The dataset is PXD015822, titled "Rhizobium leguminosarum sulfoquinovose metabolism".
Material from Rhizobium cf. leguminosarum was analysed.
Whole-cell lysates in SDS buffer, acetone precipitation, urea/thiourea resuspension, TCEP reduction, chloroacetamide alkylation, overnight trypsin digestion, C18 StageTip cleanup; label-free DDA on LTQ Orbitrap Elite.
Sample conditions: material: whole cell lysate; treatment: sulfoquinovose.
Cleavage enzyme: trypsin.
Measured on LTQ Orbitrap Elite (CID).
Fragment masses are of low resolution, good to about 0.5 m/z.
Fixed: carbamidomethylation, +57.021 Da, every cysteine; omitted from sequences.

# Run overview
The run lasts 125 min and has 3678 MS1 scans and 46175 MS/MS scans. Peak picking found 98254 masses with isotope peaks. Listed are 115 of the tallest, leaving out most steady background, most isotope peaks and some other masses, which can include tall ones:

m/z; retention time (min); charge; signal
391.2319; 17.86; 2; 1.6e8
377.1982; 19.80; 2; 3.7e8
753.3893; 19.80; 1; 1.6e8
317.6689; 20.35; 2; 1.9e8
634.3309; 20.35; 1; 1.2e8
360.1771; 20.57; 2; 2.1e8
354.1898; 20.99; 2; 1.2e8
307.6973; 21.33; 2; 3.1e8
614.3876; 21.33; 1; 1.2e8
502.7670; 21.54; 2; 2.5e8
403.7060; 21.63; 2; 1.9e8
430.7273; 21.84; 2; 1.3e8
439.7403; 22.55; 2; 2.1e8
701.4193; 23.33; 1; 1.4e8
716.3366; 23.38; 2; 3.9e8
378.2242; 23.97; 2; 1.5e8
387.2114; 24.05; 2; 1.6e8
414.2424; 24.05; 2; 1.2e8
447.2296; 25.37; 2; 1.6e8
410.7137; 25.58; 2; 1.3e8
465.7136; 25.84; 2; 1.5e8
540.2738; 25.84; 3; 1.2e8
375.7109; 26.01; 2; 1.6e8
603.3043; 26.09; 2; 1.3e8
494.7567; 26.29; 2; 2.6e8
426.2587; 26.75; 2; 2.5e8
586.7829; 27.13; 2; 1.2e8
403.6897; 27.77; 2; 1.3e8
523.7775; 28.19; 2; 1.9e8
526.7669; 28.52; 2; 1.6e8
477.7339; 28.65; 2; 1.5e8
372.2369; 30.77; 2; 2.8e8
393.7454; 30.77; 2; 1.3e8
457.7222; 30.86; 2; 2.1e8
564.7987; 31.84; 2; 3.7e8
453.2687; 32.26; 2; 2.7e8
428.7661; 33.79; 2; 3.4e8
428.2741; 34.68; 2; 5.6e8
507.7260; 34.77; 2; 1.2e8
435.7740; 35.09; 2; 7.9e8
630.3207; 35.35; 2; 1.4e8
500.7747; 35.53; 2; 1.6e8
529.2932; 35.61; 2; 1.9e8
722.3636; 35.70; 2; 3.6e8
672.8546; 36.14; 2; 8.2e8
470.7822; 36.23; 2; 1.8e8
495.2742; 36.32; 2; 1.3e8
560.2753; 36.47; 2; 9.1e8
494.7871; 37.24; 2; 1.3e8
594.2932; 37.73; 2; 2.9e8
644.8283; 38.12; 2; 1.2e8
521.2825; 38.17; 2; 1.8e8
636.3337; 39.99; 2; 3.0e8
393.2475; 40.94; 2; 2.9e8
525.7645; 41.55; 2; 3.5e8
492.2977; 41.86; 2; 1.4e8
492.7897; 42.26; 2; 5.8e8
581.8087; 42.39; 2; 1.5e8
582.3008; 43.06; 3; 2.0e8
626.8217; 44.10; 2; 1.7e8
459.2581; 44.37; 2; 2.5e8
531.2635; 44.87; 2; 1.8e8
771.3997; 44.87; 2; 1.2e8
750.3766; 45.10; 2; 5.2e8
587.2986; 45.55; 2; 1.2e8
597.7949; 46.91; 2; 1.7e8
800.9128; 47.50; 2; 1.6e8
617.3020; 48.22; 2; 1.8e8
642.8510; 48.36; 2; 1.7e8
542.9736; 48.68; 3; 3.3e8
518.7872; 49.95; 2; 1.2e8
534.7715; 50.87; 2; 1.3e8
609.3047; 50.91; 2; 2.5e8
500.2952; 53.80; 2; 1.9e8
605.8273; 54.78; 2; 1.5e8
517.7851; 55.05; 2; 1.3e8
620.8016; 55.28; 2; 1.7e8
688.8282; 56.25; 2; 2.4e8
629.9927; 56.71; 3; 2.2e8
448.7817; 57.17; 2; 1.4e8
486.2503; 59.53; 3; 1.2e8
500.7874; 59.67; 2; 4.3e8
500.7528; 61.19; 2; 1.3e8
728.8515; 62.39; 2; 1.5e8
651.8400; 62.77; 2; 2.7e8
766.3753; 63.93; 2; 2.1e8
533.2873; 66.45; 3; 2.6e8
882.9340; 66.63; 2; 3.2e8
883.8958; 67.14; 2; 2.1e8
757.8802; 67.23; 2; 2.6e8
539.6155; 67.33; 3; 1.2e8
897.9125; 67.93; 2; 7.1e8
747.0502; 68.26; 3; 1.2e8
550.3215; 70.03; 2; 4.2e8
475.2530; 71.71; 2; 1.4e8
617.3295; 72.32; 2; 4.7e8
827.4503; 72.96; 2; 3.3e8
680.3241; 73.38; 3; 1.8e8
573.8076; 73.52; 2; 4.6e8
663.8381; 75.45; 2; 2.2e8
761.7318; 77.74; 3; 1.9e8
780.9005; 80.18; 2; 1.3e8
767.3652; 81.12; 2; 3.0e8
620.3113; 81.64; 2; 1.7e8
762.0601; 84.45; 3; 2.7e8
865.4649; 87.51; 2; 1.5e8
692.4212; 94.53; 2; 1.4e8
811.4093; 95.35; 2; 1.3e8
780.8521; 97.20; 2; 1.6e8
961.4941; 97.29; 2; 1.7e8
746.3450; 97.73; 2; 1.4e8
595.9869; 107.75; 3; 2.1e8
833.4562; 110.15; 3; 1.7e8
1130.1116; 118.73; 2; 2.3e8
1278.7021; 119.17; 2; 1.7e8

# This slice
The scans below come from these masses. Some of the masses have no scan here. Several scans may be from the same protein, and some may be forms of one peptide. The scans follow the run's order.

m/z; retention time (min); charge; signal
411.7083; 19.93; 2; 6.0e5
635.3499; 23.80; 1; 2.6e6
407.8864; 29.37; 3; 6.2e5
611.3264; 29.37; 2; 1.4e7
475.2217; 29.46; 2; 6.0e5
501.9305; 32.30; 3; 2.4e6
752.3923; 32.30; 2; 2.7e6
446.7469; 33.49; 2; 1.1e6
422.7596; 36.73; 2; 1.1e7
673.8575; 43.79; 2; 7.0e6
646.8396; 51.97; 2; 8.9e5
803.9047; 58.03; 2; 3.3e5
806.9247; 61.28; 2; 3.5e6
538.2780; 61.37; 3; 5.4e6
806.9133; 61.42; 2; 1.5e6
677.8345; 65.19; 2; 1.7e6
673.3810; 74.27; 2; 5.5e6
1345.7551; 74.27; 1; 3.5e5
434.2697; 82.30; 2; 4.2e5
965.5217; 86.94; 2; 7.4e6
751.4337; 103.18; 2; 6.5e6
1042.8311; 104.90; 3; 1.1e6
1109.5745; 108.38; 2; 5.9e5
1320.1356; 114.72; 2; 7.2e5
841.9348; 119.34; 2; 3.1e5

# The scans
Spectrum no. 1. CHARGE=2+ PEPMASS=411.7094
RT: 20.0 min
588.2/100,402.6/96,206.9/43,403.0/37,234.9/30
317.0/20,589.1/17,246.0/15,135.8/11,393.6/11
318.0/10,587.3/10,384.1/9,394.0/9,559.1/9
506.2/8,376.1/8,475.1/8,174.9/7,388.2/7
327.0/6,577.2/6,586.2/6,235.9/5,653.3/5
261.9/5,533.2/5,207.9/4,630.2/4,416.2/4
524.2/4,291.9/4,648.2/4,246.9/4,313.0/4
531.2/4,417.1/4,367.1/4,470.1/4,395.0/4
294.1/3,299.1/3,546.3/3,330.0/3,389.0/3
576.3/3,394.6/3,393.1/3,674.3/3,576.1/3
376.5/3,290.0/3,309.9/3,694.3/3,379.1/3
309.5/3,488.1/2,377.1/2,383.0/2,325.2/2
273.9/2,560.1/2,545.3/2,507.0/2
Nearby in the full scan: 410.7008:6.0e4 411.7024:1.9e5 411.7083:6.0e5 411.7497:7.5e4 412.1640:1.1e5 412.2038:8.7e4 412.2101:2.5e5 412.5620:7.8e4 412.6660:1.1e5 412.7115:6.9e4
Fragment assignments: imm. Y at 135.8; y_1 at 174.9; a_2 at 206.9; b_2 at 234.9; y_2 at 246.0; b_3-H2O at 273.9; b_3 at 291.9; y_3 at 317.0; y_7++ at 376.1; prec-H2O++ at 402.6; y_4 at 416.2; b_5-H2O at 488.1; b_5 at 506.2; b_5 13C at 507.0; y_5 at 531.2; b_6-H2O at 559.1; b_6-H2O 13C at 560.1; b_6 at 577.2; y_6 at 588.2; y_6 13C at 589.1; b_7 at 648.2
Assignment: AYGDVAAR [99%]
From: ABC transporter substrate-binding protein (BA011_28210, A0A1B1CIN5, Rhizobium leguminosarum)

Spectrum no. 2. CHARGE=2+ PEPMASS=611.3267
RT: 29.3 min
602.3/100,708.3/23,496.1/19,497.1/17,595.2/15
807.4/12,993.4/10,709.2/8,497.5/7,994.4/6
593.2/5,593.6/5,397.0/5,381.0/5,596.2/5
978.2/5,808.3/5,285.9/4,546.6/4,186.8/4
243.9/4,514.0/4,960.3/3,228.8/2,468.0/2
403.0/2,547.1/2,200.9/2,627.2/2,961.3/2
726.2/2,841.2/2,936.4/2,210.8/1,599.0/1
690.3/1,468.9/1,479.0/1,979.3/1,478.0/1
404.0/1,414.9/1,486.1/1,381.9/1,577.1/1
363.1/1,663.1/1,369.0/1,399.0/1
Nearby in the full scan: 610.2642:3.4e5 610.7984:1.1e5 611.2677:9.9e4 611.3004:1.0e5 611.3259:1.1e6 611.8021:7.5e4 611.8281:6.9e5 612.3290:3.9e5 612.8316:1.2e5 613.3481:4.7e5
Fragment assignments: b_2 at 228.8; y_2 at 243.9; b_3 at 285.9; y_3 at 381.0; y_3 13C at 381.9; b_4-H2O at 397.0; y_4 at 496.1; b_5 at 514.0; y_10++ at 546.6; y_5 at 595.2; y_5 13C at 596.2; prec-H2O++ at 602.3; y_6 at 708.3; y_6 13C at 709.2; y_7 at 807.4; y_7 13C at 808.3; b_9-H2O at 960.3; b_9-H2O 13C at 961.3; b_9 at 978.2; b_9 13C at 979.3; y_9 at 993.4; y_9 13C at 994.4
Assignment: EVGEVLVDHPK [99%]
From: aldehyde dehydrogenase (NAD(+)) (HLI17_05895, A0A7Y2R291, Rhizobium laguerreae)

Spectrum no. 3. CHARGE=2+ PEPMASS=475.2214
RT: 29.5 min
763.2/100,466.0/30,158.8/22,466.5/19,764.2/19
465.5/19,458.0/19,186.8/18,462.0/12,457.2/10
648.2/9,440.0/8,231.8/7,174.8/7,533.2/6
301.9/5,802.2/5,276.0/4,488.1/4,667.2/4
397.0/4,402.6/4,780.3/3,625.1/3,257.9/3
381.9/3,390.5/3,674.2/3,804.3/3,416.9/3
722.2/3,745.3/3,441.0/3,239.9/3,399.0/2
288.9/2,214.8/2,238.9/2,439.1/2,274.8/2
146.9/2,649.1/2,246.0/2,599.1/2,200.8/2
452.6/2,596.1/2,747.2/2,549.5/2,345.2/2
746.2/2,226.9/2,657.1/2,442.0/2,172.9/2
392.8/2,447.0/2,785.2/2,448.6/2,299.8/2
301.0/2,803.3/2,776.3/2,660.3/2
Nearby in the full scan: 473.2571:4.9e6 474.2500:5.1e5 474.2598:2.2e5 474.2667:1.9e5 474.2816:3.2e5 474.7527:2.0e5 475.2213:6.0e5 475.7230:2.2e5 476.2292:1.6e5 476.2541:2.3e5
Fragment assignments: b_2 at 186.8; y_2 at 276.0; b_3 at 301.9; b_4-H2O at 399.0; b_4 at 416.9; y_3 at 462.0; prec-H2O++ at 466.0; b_5 at 488.1; y_4 at 533.2; y_5 at 648.2; y_5 13C at 649.1; b_6 at 674.2; a_7 at 747.2; y_6 at 763.2; y_6 13C at 764.2
Assignment: SVDDAWTR [99%]
From: ABC transporter substrate-binding protein (BA011_28210, A0A1B1CIN5, Rhizobium leguminosarum)

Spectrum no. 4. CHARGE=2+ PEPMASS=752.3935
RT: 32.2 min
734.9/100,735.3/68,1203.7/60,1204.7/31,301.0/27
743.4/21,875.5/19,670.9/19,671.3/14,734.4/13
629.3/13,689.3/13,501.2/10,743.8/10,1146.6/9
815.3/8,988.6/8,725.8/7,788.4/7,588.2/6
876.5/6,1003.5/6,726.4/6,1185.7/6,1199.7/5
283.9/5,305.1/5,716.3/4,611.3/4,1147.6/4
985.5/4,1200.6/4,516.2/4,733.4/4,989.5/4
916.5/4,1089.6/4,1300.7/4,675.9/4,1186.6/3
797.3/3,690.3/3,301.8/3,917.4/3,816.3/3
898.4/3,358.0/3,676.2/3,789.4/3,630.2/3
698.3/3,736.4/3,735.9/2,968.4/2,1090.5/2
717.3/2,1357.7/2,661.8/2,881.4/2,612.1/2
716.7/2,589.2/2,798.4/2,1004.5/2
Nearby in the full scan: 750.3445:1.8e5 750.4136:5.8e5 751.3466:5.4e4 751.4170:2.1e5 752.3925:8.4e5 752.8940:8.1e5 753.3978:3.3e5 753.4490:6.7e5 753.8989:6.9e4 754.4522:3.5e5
Fragment assignments: b_2 at 301.0; y_3 at 305.1; b_3 at 358.0; y_5 at 501.2; b_5 at 516.2; y_6 at 588.2; y_6 13C at 589.2; b_6-H2O at 611.3; b_6-H2O 13C at 612.1; b_6 at 629.3; b_6 13C at 630.2; y_14++ at 670.9; y_7 at 689.3; y_7 13C at 690.3; b_7-H2O at 698.3; b_7 at 716.3; prec-H2O++ at 743.4; y_8 at 788.4; y_8 13C at 789.4; b_8-H2O at 797.3; b_8-H2O 13C at 798.4; b_8 at 815.3; b_8 13C at 816.3; y_9 at 875.5; y_9 13C at 876.5; b_9-H2O at 898.4; b_9 at 916.5; b_10-H2O at 985.5; y_10 at 988.6; y_10 13C at 989.5; b_10 at 1003.5; b_10 13C at 1004.5; y_11 at 1089.6; y_11 13C at 1090.5; y_12 at 1146.6; y_12 13C at 1147.6; y_13-H2O at 1185.7; b_12 at 1199.7; b_12 13C at 1200.6; y_13 at 1203.7; y_13 13C at 1204.7; b_13 at 1300.7; b_14 at 1357.7
Assignment: YHGGTLSVTSPVTGK [99%]
From: aldehyde dehydrogenase (NAD(+)) (HLI17_05895, A0A7Y2R291, Rhizobium laguerreae)

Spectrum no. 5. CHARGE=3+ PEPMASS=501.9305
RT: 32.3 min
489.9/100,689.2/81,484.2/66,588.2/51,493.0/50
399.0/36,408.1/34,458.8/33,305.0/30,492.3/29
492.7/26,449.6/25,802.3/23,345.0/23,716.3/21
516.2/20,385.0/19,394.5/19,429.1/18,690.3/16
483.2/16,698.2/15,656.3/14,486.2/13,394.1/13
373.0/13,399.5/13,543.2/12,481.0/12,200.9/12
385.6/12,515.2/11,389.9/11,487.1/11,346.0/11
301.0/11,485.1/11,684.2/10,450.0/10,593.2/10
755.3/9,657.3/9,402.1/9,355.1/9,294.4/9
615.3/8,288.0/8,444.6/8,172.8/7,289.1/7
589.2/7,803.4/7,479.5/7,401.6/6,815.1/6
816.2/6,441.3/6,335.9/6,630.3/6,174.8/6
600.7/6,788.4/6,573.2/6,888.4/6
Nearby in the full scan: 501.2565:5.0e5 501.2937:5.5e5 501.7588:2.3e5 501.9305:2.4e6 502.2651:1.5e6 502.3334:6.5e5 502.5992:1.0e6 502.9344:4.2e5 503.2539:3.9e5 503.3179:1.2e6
The same neutral mass as scan 4, at another charge and at about the same time. Shared peaks include scan 4's b_2, b_5, b_7, b_8, y_3, y_6, y_7 and y_8.
Fragment assignments: y_3-NH3 at 288.0; b_2 at 301.0; y_3 at 305.0; y_7++ at 345.0; y_8++ at 394.5; b_8-H2O++ at 399.0; b_8++ at 408.1; b_9++ at 458.8; y_5-H2O at 483.2; b_5 at 516.2; y_6 at 588.2; y_6 13C at 589.2; y_7 at 689.2; y_7 13C at 690.3; b_7 at 716.3; y_8 at 788.4; b_8 at 815.1
Assignment: YHGGTLSVTSPVTGK [90%]
From: aldehyde dehydrogenase (NAD(+)) (HLI17_05895, A0A7Y2R291, Rhizobium laguerreae)

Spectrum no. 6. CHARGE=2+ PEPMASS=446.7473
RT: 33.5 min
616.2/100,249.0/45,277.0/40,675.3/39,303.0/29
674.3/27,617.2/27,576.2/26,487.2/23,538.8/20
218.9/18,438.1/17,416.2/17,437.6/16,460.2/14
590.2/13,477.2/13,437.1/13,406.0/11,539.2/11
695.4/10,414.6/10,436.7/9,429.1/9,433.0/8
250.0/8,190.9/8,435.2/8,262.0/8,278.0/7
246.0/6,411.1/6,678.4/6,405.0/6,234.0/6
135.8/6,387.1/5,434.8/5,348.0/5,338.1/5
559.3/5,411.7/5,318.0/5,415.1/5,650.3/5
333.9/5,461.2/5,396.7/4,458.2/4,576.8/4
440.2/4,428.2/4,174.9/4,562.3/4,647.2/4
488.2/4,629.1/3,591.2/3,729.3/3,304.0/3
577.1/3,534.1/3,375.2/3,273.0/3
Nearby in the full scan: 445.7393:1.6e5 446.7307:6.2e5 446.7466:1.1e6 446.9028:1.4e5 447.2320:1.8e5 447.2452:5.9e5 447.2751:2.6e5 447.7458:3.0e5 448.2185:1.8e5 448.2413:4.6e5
Fragment assignments: y_2 at 246.0; a_2 at 249.0; b_2 at 277.0; y_3 at 303.0; b_3 at 406.0; y_4 at 416.2; prec-H2O++ at 437.6; b_4 at 477.2; y_5 at 487.2; y_5 13C at 488.2; b_5 at 590.2; b_5 13C at 591.2; y_6 at 616.2; y_6 13C at 617.2; b_6 at 647.2; y_7 at 729.3
Assignment: YLEAIGAR [99%]
From: ABC transporter substrate-binding protein (BA011_28210, A0A1B1CIN5, Rhizobium leguminosarum)

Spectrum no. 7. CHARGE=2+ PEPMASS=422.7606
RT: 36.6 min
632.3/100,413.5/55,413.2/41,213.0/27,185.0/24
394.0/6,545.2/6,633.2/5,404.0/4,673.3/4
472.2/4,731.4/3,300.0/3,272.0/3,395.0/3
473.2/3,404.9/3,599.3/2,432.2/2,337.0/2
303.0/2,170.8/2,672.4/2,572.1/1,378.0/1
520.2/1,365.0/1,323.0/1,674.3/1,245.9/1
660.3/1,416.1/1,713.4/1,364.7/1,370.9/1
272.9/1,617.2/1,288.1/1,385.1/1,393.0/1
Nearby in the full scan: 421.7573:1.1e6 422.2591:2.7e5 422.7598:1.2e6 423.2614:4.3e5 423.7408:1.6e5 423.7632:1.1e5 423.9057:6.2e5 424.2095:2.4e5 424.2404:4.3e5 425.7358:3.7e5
Fragment assignments: a_2 at 185.0; b_2 at 213.0; a_3 at 272.0; b_3 at 300.0; b_4 at 413.2; prec-H2O++ at 413.5; y_4 at 432.2; y_5 at 545.2; y_6 at 632.3; y_6 13C at 633.2; y_7 at 731.4
Assignment: LVSIEVGK [50%]; IVSEAVVK [40%]
From: aldehyde dehydrogenase (NAD(+)) (HLI17_05895, A0A7Y2R291, Rhizobium laguerreae), if the peptide is right

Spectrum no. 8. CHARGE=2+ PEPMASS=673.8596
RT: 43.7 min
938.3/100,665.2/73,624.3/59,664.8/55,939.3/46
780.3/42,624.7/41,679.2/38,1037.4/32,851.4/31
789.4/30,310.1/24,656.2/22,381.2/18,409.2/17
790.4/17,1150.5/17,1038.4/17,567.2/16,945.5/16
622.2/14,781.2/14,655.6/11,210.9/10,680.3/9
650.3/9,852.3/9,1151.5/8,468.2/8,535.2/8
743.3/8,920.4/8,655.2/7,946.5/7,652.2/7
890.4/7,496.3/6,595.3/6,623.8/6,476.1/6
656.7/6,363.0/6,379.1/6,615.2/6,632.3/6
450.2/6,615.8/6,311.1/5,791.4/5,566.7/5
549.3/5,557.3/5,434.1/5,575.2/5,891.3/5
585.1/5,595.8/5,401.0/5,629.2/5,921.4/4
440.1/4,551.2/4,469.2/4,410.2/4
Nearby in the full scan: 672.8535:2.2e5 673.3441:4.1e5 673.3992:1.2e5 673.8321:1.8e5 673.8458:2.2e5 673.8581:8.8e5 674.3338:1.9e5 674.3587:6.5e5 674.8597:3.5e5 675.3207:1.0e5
Fragment assignments: b_3 at 310.1; y_3 at 363.0; a_4 at 381.2; b_4 at 409.2; b_4 13C at 410.2; y_4 at 434.1; a_5 at 468.2; b_5 at 496.3; y_5 at 535.2; b_6-H2O at 549.3; b_6 at 567.2; y_6 at 622.2; y_13++ at 624.3; b_7-H2O at 650.3; prec-H2O++ at 665.2; y_7 at 679.2; y_7 13C at 680.3; y_8 at 780.3; y_8 13C at 781.2; y_9 at 851.4; y_9 13C at 852.3; y_10-H2O at 920.4; y_10 at 938.3; y_10 13C at 939.3; y_11 at 1037.4; y_11 13C at 1038.4; y_12 at 1150.5; y_12 13C at 1151.5
Assignment: VPLVSATGSTAMGR [99%]
From: aldehyde dehydrogenase (NAD(+)) (HLI17_05895, A0A7Y2R291, Rhizobium laguerreae)

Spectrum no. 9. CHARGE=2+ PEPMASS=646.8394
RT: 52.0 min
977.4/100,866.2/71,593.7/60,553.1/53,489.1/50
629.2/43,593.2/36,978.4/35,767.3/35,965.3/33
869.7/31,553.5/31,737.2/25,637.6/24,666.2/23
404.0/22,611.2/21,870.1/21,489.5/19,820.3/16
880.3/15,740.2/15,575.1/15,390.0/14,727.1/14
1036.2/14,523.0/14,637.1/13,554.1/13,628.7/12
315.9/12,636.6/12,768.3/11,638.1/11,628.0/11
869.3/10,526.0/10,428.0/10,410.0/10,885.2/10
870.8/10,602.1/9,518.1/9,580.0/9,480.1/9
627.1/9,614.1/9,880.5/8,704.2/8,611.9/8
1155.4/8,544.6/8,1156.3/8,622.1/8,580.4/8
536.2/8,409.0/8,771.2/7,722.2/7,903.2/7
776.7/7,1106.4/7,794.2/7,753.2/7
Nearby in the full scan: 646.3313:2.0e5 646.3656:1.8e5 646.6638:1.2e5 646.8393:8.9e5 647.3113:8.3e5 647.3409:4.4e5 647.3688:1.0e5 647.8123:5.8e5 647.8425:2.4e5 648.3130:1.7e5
Fragment assignments: b_3 at 315.9; y_4 at 390.0; y_9++ at 489.1; b_5 at 526.0; y_5-NH3 at 536.2; y_5 at 553.1; y_10++ at 553.5; y_11++ at 611.2; b_6 at 627.1; prec-H2O++ at 637.6; y_6 at 666.2; b_7-H2O at 722.2; b_7 at 740.2; y_7 at 767.3; y_7 13C at 768.3; y_8 at 880.3; b_8-H2O at 885.2; b_8 at 903.2; y_9 at 977.4; y_9 13C at 978.4; y_10 at 1106.4
Assignment: ADEPLTIYAATK [95%]; ADEPLTLYAATK [5%]
From: UDP-glucuronate 5-epimerase (A4A59_25910, A0A154IDQ5, Rhizobium leguminosarum)

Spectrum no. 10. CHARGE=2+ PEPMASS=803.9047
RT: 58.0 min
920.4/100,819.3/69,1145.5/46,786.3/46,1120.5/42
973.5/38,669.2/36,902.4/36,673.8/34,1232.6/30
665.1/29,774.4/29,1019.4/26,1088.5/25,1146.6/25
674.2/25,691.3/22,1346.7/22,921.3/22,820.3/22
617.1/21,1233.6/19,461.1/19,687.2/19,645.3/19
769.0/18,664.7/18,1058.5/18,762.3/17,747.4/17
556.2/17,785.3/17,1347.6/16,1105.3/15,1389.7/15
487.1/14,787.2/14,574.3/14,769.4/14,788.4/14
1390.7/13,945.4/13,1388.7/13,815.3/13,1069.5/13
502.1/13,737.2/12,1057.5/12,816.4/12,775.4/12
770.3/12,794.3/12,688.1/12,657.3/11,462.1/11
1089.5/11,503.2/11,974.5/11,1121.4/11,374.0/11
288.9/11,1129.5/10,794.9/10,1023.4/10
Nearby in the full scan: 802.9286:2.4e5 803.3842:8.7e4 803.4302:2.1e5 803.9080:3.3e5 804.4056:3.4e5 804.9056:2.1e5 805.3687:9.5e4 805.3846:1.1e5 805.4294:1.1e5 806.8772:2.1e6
Fragment assignments: y_5 at 461.1; y_6 at 574.3; b_6-NH3 at 617.1; y_7 at 645.3; y_14++ at 673.8; b_7-H2O at 687.2; y_15++ at 747.4; y_8 at 774.4; y_8 13C at 775.4; prec-H2O++ at 794.9; b_8-H2O at 815.3; y_9 at 902.4; b_9-NH3 at 945.4; y_10 at 973.5; y_10 13C at 974.5; y_11 at 1088.5; y_11 13C at 1089.5; b_11-NH3 at 1129.5; y_12 at 1145.5; y_13 at 1232.6; y_13 13C at 1233.6; y_14 at 1346.7; y_14 13C at 1347.6; b_14 at 1389.7; b_14 13C at 1390.7
Assignment: IFNSGDAQEALTAAAK [99%]
From: ABC transporter substrate-binding protein (BA011_28210, A0A1B1CIN5, Rhizobium leguminosarum)

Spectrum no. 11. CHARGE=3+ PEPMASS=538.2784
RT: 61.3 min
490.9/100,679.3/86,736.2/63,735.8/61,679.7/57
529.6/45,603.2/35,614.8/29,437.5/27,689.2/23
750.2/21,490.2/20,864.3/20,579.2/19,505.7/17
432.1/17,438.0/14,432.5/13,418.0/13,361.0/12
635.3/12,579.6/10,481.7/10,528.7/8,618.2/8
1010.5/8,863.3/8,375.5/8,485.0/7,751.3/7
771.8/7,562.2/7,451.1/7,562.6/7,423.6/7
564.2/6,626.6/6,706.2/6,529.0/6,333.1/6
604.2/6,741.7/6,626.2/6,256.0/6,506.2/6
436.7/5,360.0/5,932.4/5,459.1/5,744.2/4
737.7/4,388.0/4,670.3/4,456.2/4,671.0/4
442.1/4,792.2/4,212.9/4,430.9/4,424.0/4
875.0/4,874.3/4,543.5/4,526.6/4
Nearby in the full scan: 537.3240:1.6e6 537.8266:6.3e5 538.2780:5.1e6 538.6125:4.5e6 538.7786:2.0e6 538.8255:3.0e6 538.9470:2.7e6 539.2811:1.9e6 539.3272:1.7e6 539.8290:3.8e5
Fragment assignments: b_3 at 256.0; y_2 at 361.0; b_9++ at 432.1; b_5-H2O at 438.0; b_5 at 456.2; y_3 at 490.2; y_12+++ at 490.9; b_10++ at 505.7; b_11++ at 562.2; y_9++ at 579.2; y_4 at 603.2; y_4 13C at 604.2; y_10++ at 614.8; b_12-NH3++ or b_12-H2O++ at 618.2; y_11++ at 679.3; y_12++ at 736.2; y_5 at 750.2; y_5 13C at 751.3; b_8 at 792.2; b_9 at 863.3; b_10 at 1010.5
Assignment: AAIEAAHQAFLEWR [99%]
From: aldehyde dehydrogenase (NAD(+)) (HLI17_05895, A0A7Y2R291, Rhizobium laguerreae)

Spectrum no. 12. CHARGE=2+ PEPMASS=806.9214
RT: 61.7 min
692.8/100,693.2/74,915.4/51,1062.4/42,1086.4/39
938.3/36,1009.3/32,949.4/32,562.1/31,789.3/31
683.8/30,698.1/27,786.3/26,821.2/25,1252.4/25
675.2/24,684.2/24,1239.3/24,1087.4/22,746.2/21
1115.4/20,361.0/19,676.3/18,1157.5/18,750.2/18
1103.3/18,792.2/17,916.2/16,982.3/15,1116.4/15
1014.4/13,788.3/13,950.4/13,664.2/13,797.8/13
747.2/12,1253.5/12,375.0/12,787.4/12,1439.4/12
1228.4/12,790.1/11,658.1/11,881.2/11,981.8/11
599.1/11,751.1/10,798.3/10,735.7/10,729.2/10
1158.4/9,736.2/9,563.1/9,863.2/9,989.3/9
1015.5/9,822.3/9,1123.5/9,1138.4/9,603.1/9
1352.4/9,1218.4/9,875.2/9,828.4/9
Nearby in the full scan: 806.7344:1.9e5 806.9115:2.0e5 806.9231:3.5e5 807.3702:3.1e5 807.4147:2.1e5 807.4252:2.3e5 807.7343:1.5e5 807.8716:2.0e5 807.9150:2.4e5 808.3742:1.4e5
The same neutral mass as scan 11, at another charge and at about the same time. The peaks in common include that scan's b_8, b_9, b_11++, y_2, y_4 and y_5.
Fragment assignments: y_2 at 361.0; b_11++ at 562.1; y_4 at 603.1; b_7 at 664.2; y_12++ at 735.7; y_5 at 750.2; y_5 13C at 751.1; b_8 at 792.2; prec-H2O++ at 797.8; y_6 at 821.2; y_6 13C at 822.3; b_9 at 863.2; y_7 at 949.4; y_7 13C at 950.4; y_8 at 1086.4; y_8 13C at 1087.4; b_11 at 1123.5; y_9 at 1157.5; y_9 13C at 1158.4; y_10 at 1228.4; b_12 at 1252.4; b_12 13C at 1253.5
Assignment: AAIEAAHQAFLEWR [90%]
From: aldehyde dehydrogenase (NAD(+)) (HLI17_05895, A0A7Y2R291, Rhizobium laguerreae)

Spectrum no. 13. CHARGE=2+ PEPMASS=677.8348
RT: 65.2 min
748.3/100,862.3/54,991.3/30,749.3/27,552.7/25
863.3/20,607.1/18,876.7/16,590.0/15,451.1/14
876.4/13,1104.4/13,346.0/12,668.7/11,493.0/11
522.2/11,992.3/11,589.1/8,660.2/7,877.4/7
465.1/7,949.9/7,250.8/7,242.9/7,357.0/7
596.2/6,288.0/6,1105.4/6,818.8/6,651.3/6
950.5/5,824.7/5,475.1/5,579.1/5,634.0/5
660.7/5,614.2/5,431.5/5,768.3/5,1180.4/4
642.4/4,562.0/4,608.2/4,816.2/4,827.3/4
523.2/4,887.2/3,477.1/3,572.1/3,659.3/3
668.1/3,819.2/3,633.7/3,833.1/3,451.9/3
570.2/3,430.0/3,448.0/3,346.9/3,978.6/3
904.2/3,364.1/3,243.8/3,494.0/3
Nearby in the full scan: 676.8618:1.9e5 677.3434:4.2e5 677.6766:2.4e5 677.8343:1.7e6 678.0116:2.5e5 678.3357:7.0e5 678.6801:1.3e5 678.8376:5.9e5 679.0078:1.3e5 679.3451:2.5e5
Fragment assignments: y_2 at 288.0; b_3-H2O at 346.0; b_3 at 364.1; y_7++ at 431.5; y_3 at 451.1; y_3 13C at 451.9; a_4 at 465.1; b_4-H2O at 475.1; b_4 at 493.0; b_4 13C at 494.0; y_4 at 522.2; y_4 13C at 523.2; y_9++ at 552.7; b_5-H2O at 589.1; b_5-NH3 at 590.0; y_10++ at 596.2; b_5 at 607.1; b_5 13C at 608.2; y_5 at 651.3; prec-H2O++ at 668.7; y_6 at 748.3; y_6 13C at 749.3; b_7-NH3 at 816.2; b_7 at 833.1; y_7 at 862.3; y_7 13C at 863.3; b_8-NH3 at 887.2; b_8 at 904.2; y_8 at 991.3; y_8 13C at 992.3; y_9 at 1104.4; y_9 13C at 1105.4; b_10 at 1180.4
Assignment: YSLENPEAYLR [99%]
From: UDP-glucuronate 5-epimerase (A4A59_25910, A0A154IDQ5, Rhizobium leguminosarum)

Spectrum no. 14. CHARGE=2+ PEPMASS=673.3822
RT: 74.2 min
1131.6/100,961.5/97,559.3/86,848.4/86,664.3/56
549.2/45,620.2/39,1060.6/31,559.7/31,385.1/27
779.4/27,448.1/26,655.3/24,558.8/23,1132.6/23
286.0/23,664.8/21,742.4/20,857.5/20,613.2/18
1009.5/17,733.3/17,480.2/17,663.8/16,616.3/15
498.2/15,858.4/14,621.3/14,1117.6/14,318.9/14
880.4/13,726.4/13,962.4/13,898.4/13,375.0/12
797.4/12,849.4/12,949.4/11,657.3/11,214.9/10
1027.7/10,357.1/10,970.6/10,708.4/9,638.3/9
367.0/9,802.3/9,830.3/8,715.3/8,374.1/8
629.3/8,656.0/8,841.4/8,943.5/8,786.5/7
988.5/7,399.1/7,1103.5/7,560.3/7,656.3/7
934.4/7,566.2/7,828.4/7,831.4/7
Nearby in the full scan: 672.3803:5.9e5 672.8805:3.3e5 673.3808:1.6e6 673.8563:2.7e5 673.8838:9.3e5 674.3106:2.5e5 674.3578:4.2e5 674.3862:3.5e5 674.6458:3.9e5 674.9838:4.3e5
Fragment assignments: b_2 at 214.9; b_3 at 286.0; a_4 at 357.1; b_4-H2O or y_7++ at 367.0; b_4 at 385.1; y_4 at 448.1; b_5-H2O at 480.2; b_5 at 498.2; y_5 at 549.2; y_11++ at 566.2; b_6 at 613.2; y_6 at 620.2; y_6 13C at 621.3; prec-H2O++ at 664.3; b_7-H2O at 708.4; y_7-H2O at 715.3; b_7 at 726.4; y_7 at 733.3; b_8-H2O at 779.4; b_8 at 797.4; y_8 at 848.4; y_8 13C at 849.4; b_9-H2O at 880.4; b_9 at 898.4; y_9-H2O at 943.5; y_9 at 961.5; y_9 13C at 962.4; b_10-H2O at 1009.5; y_10 at 1060.6; y_11 at 1131.6; y_11 13C at 1132.6
Assignment: TIAVLDLATETAK [99%]
From: aldehyde dehydrogenase (NAD(+)) (HLI17_05895, A0A7Y2R291, Rhizobium laguerreae)

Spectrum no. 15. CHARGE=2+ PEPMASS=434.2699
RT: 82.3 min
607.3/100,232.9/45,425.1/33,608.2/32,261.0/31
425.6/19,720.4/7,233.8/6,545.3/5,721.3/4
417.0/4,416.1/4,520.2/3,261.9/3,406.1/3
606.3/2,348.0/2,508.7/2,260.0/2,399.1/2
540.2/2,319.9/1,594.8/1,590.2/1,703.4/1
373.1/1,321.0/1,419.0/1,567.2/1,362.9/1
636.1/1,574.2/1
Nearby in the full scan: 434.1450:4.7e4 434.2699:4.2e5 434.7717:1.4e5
Fragment assignments: a_2 at 232.9; b_2 at 261.0; b_3 at 348.0; prec-H2O++ at 425.1; y_4 at 520.2; y_5 at 607.3; y_6 at 720.4; b_6 at 721.3
Assignment: FLSFLLK [99%]
From: ABC transporter substrate-binding protein (BA011_28210, A0A1B1CIN5, Rhizobium leguminosarum)

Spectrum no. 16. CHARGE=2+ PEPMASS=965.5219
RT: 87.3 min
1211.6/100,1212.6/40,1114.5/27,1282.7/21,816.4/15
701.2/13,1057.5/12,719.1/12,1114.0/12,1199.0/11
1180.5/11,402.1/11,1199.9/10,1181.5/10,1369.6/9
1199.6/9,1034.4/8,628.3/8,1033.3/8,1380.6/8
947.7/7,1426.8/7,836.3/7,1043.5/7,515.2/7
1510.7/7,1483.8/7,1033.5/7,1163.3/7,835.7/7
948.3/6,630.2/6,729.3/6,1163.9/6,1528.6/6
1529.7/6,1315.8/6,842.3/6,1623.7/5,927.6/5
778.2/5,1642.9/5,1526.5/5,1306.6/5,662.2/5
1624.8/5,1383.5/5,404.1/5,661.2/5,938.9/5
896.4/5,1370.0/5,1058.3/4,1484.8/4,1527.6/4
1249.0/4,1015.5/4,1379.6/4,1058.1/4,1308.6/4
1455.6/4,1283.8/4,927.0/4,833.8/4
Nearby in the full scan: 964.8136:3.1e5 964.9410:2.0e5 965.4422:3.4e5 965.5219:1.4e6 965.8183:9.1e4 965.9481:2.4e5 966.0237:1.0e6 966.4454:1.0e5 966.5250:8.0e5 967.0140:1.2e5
Fragment assignments: y_4 at 402.1; y_5 at 515.2; y_6 at 628.3; b_7-H2O at 630.2; b_8-H2O at 701.2; b_8 at 719.1; y_7 at 729.3; y_8 or b_9 at 816.4; y_18++ at 842.3; y_10 at 1043.5; b_12 or y_11 at 1114.5; y_12 at 1211.6; y_12 13C at 1212.6; y_13 at 1282.7; y_13 13C at 1283.8; y_14 at 1369.6; y_15 at 1426.8; y_16 at 1483.8; y_16 13C at 1484.8; b_16-H2O at 1510.7; b_16 at 1528.6; b_16 13C at 1529.7; b_17-H2O at 1623.7
Assignment: FVAEGGSAPANLSTLIIGGR [99%]
From: aldehyde dehydrogenase (NAD(+)) (HLI17_05895, A0A7Y2R291, Rhizobium laguerreae)

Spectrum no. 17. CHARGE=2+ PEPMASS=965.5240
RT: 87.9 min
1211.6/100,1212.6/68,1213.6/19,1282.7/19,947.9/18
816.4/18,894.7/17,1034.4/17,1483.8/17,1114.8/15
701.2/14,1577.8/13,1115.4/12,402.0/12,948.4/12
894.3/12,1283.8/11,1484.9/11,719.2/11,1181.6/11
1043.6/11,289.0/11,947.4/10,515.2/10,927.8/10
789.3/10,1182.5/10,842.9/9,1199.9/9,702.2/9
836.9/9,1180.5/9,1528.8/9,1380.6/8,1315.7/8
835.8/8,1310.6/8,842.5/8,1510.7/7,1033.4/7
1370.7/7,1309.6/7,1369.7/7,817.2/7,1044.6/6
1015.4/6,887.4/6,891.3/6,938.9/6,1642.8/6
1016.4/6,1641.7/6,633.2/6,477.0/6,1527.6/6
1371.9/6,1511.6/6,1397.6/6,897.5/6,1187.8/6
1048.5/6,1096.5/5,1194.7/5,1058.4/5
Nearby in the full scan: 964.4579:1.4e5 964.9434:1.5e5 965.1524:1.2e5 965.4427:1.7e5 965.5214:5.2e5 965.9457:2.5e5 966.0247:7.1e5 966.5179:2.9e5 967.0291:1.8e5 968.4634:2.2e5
Same precursor as scan 16. The peaks in common include scan 16's b_16, y_4, y_5, y_10, y_12, y_13, y_14 and y_16.
Fragment assignments: y_3 at 289.0; y_4 at 402.0; y_5 at 515.2; b_8-H2O at 701.2; b_8 at 719.2; y_8 or b_9 at 816.4; y_18++ at 842.9; b_10 at 887.4; y_10 at 1043.6; y_10 13C at 1044.6; y_11 at 1114.8; y_12-NH3 at 1194.7; y_12 at 1211.6; y_12 13C at 1212.6; y_13 at 1282.7; y_13 13C at 1283.8; y_14 at 1369.7; y_14 13C at 1370.7; b_15-H2O at 1397.6; y_16 at 1483.8; y_16 13C at 1484.9; b_16-H2O at 1510.7; b_16 at 1528.8; b_17 at 1641.7; b_17 13C at 1642.8
Assignment: FVAEGGSAPANLSTLIIGGR [99%]
From: aldehyde dehydrogenase (NAD(+)) (HLI17_05895, A0A7Y2R291, Rhizobium laguerreae)

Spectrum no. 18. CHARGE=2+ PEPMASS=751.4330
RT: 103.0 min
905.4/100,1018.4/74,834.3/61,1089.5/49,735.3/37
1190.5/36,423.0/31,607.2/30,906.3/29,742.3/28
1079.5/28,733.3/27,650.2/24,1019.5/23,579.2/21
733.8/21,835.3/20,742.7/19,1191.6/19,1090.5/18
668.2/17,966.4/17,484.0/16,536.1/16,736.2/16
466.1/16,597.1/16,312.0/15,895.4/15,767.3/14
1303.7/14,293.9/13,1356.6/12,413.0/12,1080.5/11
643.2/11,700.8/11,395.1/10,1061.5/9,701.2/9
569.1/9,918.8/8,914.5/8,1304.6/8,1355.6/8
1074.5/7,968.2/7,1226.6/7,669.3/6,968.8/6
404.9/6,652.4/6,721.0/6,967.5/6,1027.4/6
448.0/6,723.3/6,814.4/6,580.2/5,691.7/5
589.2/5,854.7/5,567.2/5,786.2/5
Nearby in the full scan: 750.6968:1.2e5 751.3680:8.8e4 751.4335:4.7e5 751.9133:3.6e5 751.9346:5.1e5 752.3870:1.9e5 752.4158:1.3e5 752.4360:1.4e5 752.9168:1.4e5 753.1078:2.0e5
Fragment assignments: b_3-H2O at 293.9; b_3 at 312.0; b_4-H2O at 395.1; b_4 at 413.0; y_3 at 423.0; b_5-H2O at 466.1; b_5 at 484.0; y_4 at 536.1; a_6 at 569.1; b_6-H2O at 579.2; y_5-H2O at 589.2; b_6 at 597.1; y_5 at 607.2; b_7-H2O at 650.2; y_12++ at 652.4; b_7 at 668.2; b_7 13C at 669.3; y_13-H2O++ at 691.7; y_13++ at 700.8; y_6 at 735.3; y_6 13C at 736.2; prec-H2O++ at 742.3; b_8 at 767.3; y_7 at 834.3; y_7 13C at 835.3; b_9 at 895.4; y_8 at 905.4; y_8 13C at 906.3; b_10 at 966.4; b_10 13C at 967.5; y_9 at 1018.4; y_9 13C at 1019.5; b_11-H2O at 1061.5; b_11 at 1079.5; b_11 13C at 1080.5; y_10 at 1089.5; y_10 13C at 1090.5; y_11 at 1190.5; y_11 13C at 1191.6; b_12 at 1226.6; y_12 at 1303.7; y_12 13C at 1304.6; b_13 at 1355.6
Assignment: TPLTALAVQALFEK [99%]
From: aldehyde dehydrogenase (NAD(+)) (HLI17_05895, A0A7Y2R291, Rhizobium laguerreae)

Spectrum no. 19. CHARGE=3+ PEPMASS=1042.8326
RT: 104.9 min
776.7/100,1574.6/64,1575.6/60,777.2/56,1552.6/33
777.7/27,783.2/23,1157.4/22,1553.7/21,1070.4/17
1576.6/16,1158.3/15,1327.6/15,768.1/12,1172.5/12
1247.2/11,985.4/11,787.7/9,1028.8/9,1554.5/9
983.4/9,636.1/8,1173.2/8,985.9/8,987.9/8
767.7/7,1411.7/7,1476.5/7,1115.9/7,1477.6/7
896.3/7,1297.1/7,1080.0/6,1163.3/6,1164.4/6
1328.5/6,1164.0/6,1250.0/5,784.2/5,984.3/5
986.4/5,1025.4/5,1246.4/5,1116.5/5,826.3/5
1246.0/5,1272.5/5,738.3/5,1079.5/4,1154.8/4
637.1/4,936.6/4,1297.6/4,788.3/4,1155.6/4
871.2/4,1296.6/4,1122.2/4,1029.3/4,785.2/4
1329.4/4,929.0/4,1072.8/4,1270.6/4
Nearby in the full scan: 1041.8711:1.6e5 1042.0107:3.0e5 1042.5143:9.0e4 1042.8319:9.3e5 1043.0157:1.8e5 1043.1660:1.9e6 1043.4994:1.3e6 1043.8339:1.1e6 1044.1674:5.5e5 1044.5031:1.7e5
Fragment assignments: y_5 at 636.1; y_5 13C at 637.1; b_13++ at 738.3; y_14++ at 776.7; y_6 at 783.2; y_6 13C at 784.2; b_14++ at 787.7; y_15++ at 826.3; y_7 at 896.3; b_17++ at 929.0; y_8 at 983.4; y_8 13C at 984.3; b_18++ at 985.4; b_19++ at 1028.8; y_9 at 1070.4; y_20++ at 1079.5; b_21++ at 1115.9; y_10 at 1157.4; y_10 13C at 1158.3; b_22++ at 1172.5; b_23++ at 1246.0; y_23++ at 1250.0; y_11 at 1270.6; b_11-H2O at 1272.5; b_24++ at 1296.6; y_12 at 1327.6; y_12 13C at 1328.5; y_14 at 1552.6; y_14 13C at 1553.7; b_14 at 1574.6; b_14 13C at 1575.6
Assignment: YSDFDEVLALHNAVPQGLSSSIFTNDMR [99%]
From: a variant or close relative of aldehyde dehydrogenase (NAD(+)) (HLI17_05895, A0A7Y2R291, Rhizobium laguerreae)

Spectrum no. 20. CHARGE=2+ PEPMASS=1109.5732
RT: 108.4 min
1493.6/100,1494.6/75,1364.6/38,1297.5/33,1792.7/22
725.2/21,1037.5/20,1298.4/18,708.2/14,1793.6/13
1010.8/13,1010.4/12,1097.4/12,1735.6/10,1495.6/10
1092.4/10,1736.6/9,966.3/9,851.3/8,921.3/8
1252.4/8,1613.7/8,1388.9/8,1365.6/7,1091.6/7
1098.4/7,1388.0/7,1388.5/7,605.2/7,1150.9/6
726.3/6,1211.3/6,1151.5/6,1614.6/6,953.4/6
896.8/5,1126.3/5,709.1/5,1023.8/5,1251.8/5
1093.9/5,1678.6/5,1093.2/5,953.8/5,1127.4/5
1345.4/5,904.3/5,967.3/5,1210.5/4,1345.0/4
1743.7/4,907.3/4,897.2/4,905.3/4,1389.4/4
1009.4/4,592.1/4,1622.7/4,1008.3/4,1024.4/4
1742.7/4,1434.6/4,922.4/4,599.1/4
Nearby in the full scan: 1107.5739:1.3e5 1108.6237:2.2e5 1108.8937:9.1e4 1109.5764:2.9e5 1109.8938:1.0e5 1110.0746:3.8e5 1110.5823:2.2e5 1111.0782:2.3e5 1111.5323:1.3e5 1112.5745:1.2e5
Fragment assignments: y_5 at 605.2; b_8-NH3 at 708.2; b_8-NH3 13C at 709.1; b_8 at 725.2; b_8 13C at 726.3; y_7 at 851.3; y_17++ at 896.8; b_10-NH3 at 904.3; b_10 at 921.3; b_10 13C at 922.4; y_18++ at 953.4; y_8 at 966.3; y_8 13C at 967.3; b_11 at 1008.3; y_19++ at 1010.8; y_9 at 1097.4; y_9 13C at 1098.4; y_10 at 1210.5; b_13 at 1252.4; y_11 at 1297.5; y_11 13C at 1298.4; y_13 at 1493.6; y_13 13C at 1494.6; b_16 at 1613.7; b_16 13C at 1614.6; y_15 at 1678.6; y_16 at 1735.6; y_16 13C at 1736.6; b_17 at 1742.7; b_17 13C at 1743.7; y_17 at 1792.7; y_17 13C at 1793.6
Assignment: VVNIGGGQPVSLMDFVETVEK [99%]
From: UDP-glucuronate 5-epimerase (A4A59_25910, A0A154IDQ5, Rhizobium leguminosarum)

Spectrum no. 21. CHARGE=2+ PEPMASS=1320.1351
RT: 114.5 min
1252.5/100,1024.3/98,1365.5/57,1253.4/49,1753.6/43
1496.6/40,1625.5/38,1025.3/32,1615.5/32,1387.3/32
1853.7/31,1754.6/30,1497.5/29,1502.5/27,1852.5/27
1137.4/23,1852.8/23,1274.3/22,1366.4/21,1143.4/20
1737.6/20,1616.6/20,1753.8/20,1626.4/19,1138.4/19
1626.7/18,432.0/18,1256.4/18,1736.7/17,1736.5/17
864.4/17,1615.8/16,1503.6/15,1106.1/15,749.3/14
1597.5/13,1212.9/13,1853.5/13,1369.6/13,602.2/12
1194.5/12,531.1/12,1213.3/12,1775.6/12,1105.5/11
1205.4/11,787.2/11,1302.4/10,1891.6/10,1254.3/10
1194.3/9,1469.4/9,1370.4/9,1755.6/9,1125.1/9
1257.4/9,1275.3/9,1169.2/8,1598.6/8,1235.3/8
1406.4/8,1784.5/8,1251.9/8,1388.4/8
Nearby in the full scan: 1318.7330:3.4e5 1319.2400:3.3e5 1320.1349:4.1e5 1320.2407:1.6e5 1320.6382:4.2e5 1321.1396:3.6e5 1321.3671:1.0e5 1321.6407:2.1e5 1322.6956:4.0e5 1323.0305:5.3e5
Fragment assignments: y_4 at 432.0; y_5 at 531.1; y_6 at 602.2; y_7 at 749.3; b_8 at 787.2; y_8 at 864.4; y_9 at 1024.3; y_9 13C at 1025.3; y_10 at 1137.4; y_10 13C at 1138.4; b_11 at 1143.4; y_22++ at 1212.9; y_11 at 1252.5; y_11 13C at 1253.4; b_12-H2O at 1256.4; b_12 at 1274.3; b_12 13C at 1275.3; y_12 at 1365.5; y_12 13C at 1366.4; b_13-H2O at 1369.6; b_13 at 1387.3; b_13 13C at 1388.4; y_13 at 1496.6; y_13 13C at 1497.5; b_14 at 1502.5; b_14 13C at 1503.6; b_15-H2O at 1597.5; b_15 at 1615.5; y_14 at 1625.5; y_14 13C at 1626.4; y_15 at 1753.6; b_16 at 1775.6; y_16 at 1852.5
Assignment: ITSEGLGEVQEMIDICDFAVGLSR [99%]
From: aldehyde dehydrogenase (NAD(+)) (HLI17_05895, A0A7Y2R291, Rhizobium laguerreae)

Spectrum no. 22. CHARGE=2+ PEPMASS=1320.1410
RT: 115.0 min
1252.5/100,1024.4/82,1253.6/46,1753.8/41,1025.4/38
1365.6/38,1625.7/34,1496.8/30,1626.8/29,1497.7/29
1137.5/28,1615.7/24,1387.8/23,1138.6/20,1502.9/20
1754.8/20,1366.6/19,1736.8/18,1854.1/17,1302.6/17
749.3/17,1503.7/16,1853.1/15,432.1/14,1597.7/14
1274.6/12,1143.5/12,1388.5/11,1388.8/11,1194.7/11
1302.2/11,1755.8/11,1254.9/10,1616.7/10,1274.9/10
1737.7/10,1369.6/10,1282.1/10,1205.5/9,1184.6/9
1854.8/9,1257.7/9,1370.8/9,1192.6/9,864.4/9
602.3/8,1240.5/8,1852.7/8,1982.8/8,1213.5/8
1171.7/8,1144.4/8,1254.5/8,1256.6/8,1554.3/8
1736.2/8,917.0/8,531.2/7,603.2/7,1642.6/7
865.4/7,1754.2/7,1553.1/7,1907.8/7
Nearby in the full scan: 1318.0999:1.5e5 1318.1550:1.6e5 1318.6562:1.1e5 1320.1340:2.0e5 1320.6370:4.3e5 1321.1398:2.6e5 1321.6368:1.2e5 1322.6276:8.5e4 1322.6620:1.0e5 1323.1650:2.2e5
Same precursor as scan 21. Shared peaks include scan 21's y_9, y_10, y_11, y_12, y_13, y_14, y_15 and y_16.
Fragment assignments: y_4 at 432.1; y_5 at 531.2; y_6 at 602.3; y_7 at 749.3; y_8 at 864.4; y_9 at 1024.4; y_9 13C at 1025.4; y_10 at 1137.5; y_10 13C at 1138.6; b_11 at 1143.5; b_11 13C at 1144.4; y_11 at 1252.5; y_11 13C at 1253.6; b_12-H2O at 1256.6; b_12 at 1274.6; y_12 at 1365.6; y_12 13C at 1366.6; b_13-H2O at 1369.6; b_13-H2O 13C at 1370.8; y_13 at 1496.8; y_13 13C at 1497.7; b_15-H2O at 1597.7; b_15 at 1615.7; b_15 13C at 1616.7; y_14 at 1625.7; y_14 13C at 1626.8; y_15-NH3 at 1736.8; y_15-NH3 13C at 1737.7; y_15 at 1753.8; y_16 at 1852.7
Assignment: ITSEGLGEVQEMIDICDFAVGLSR [99%]
From: aldehyde dehydrogenase (NAD(+)) (HLI17_05895, A0A7Y2R291, Rhizobium laguerreae)

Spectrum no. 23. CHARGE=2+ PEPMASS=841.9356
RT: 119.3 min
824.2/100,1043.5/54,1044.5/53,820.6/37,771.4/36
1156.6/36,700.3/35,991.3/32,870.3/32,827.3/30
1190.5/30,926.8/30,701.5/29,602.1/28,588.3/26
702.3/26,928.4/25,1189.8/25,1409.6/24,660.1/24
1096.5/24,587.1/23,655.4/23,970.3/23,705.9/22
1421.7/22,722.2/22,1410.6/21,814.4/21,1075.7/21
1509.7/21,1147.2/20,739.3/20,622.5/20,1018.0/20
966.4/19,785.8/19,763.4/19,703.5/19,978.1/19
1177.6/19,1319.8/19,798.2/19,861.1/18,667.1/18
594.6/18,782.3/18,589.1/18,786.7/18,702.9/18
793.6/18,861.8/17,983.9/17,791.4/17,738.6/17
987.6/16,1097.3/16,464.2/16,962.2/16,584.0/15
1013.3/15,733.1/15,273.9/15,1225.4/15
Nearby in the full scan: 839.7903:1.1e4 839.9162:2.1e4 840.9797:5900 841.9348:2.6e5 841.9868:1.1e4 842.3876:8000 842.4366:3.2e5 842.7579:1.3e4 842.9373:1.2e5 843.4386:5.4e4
Fragment assignments: y_5 at 587.1; y_6 at 700.3; b_7 at 870.3; y_8 at 928.4; y_9 at 1043.5; b_9 at 1096.5; b_9 13C at 1097.3; y_10 at 1156.6; b_10 at 1225.4; y_11 at 1319.8; b_12 at 1409.6; b_12 13C at 1410.6
Assignment: DFTYIDDLIEAIVR [99%]
From: UDP-glucuronate 5-epimerase (A4A59_25910, A0A154IDQ5, Rhizobium leguminosarum)

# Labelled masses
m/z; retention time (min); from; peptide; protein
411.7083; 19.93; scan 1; AYGDVAAR; ABC transporter substrate-binding protein (A0A1B1CIN5)
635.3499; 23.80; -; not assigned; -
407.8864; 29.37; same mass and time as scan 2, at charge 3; EVGEVLVDHPK; aldehyde dehydrogenase (NAD(+)) (A0A7Y2R291)
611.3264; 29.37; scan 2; EVGEVLVDHPK; aldehyde dehydrogenase (NAD(+)) (A0A7Y2R291)
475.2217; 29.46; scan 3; SVDDAWTR; ABC transporter substrate-binding protein (A0A1B1CIN5)
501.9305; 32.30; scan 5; YHGGTLSVTSPVTGK; aldehyde dehydrogenase (NAD(+)) (A0A7Y2R291)
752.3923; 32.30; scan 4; YHGGTLSVTSPVTGK; aldehyde dehydrogenase (NAD(+)) (A0A7Y2R291)
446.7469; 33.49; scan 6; YLEAIGAR; ABC transporter substrate-binding protein (A0A1B1CIN5)
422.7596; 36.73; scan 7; LVSIEVGK (only a guess); aldehyde dehydrogenase (NAD(+)) (A0A7Y2R291), if the peptide is right
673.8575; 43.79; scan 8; VPLVSATGSTAMGR; aldehyde dehydrogenase (NAD(+)) (A0A7Y2R291)
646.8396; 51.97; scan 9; ADEPLTIYAATK; UDP-glucuronate 5-epimerase (A0A154IDQ5)
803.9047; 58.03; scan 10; IFNSGDAQEALTAAAK; ABC transporter substrate-binding protein (A0A1B1CIN5)
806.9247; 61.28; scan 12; AAIEAAHQAFLEWR; aldehyde dehydrogenase (NAD(+)) (A0A7Y2R291)
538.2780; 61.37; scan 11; AAIEAAHQAFLEWR; aldehyde dehydrogenase (NAD(+)) (A0A7Y2R291)
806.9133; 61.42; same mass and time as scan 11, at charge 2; AAIEAAHQAFLEWR; aldehyde dehydrogenase (NAD(+)) (A0A7Y2R291)
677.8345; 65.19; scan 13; YSLENPEAYLR; UDP-glucuronate 5-epimerase (A0A154IDQ5)
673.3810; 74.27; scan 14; TIAVLDLATETAK; aldehyde dehydrogenase (NAD(+)) (A0A7Y2R291)
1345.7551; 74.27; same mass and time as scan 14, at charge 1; TIAVLDLATETAK; aldehyde dehydrogenase (NAD(+)) (A0A7Y2R291)
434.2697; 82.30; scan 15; FLSFLLK; ABC transporter substrate-binding protein (A0A1B1CIN5)
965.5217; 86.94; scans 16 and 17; FVAEGGSAPANLSTLIIGGR; aldehyde dehydrogenase (NAD(+)) (A0A7Y2R291)
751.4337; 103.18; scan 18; TPLTALAVQALFEK; aldehyde dehydrogenase (NAD(+)) (A0A7Y2R291)
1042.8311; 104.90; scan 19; YSDFDEVLALHNAVPQGLSSSIFTNDMR; a variant or close relative of aldehyde dehydrogenase (NAD(+)) (A0A7Y2R291)
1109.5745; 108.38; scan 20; VVNIGGGQPVSLMDFVETVEK; UDP-glucuronate 5-epimerase (A0A154IDQ5)
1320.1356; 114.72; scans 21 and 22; ITSEGLGEVQEMIDICDFAVGLSR; aldehyde dehydrogenase (NAD(+)) (A0A7Y2R291)
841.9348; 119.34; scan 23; DFTYIDDLIEAIVR; UDP-glucuronate 5-epimerase (A0A154IDQ5)

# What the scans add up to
- Scans 1, 3, 6, 10 and 15: 5 peptides of ABC transporter substrate-binding protein (BA011_28210, A0A1B1CIN5, Rhizobium leguminosarum). These scans cover residues 41-48, 150-157, 161-168, 323-329 and 396-411 of its 430 residues.
- Scans 2, 4, 5, 8, 11, 12, 14, 16, 17, 18, 19, 21 and 22: 9 peptides of aldehyde dehydrogenase (NAD(+)) (HLI17_05895, A0A7Y2R291, Rhizobium laguerreae) or of its close relatives. Scan 7 may belong here too.
- Scans 9, 13, 20 and 23: 4 peptides of UDP-glucuronate 5-epimerase (A4A59_25910, A0A154IDQ5, Rhizobium leguminosarum). These scans cover residues 91-101, 145-156, 217-230 and 258-278 of its 338 residues.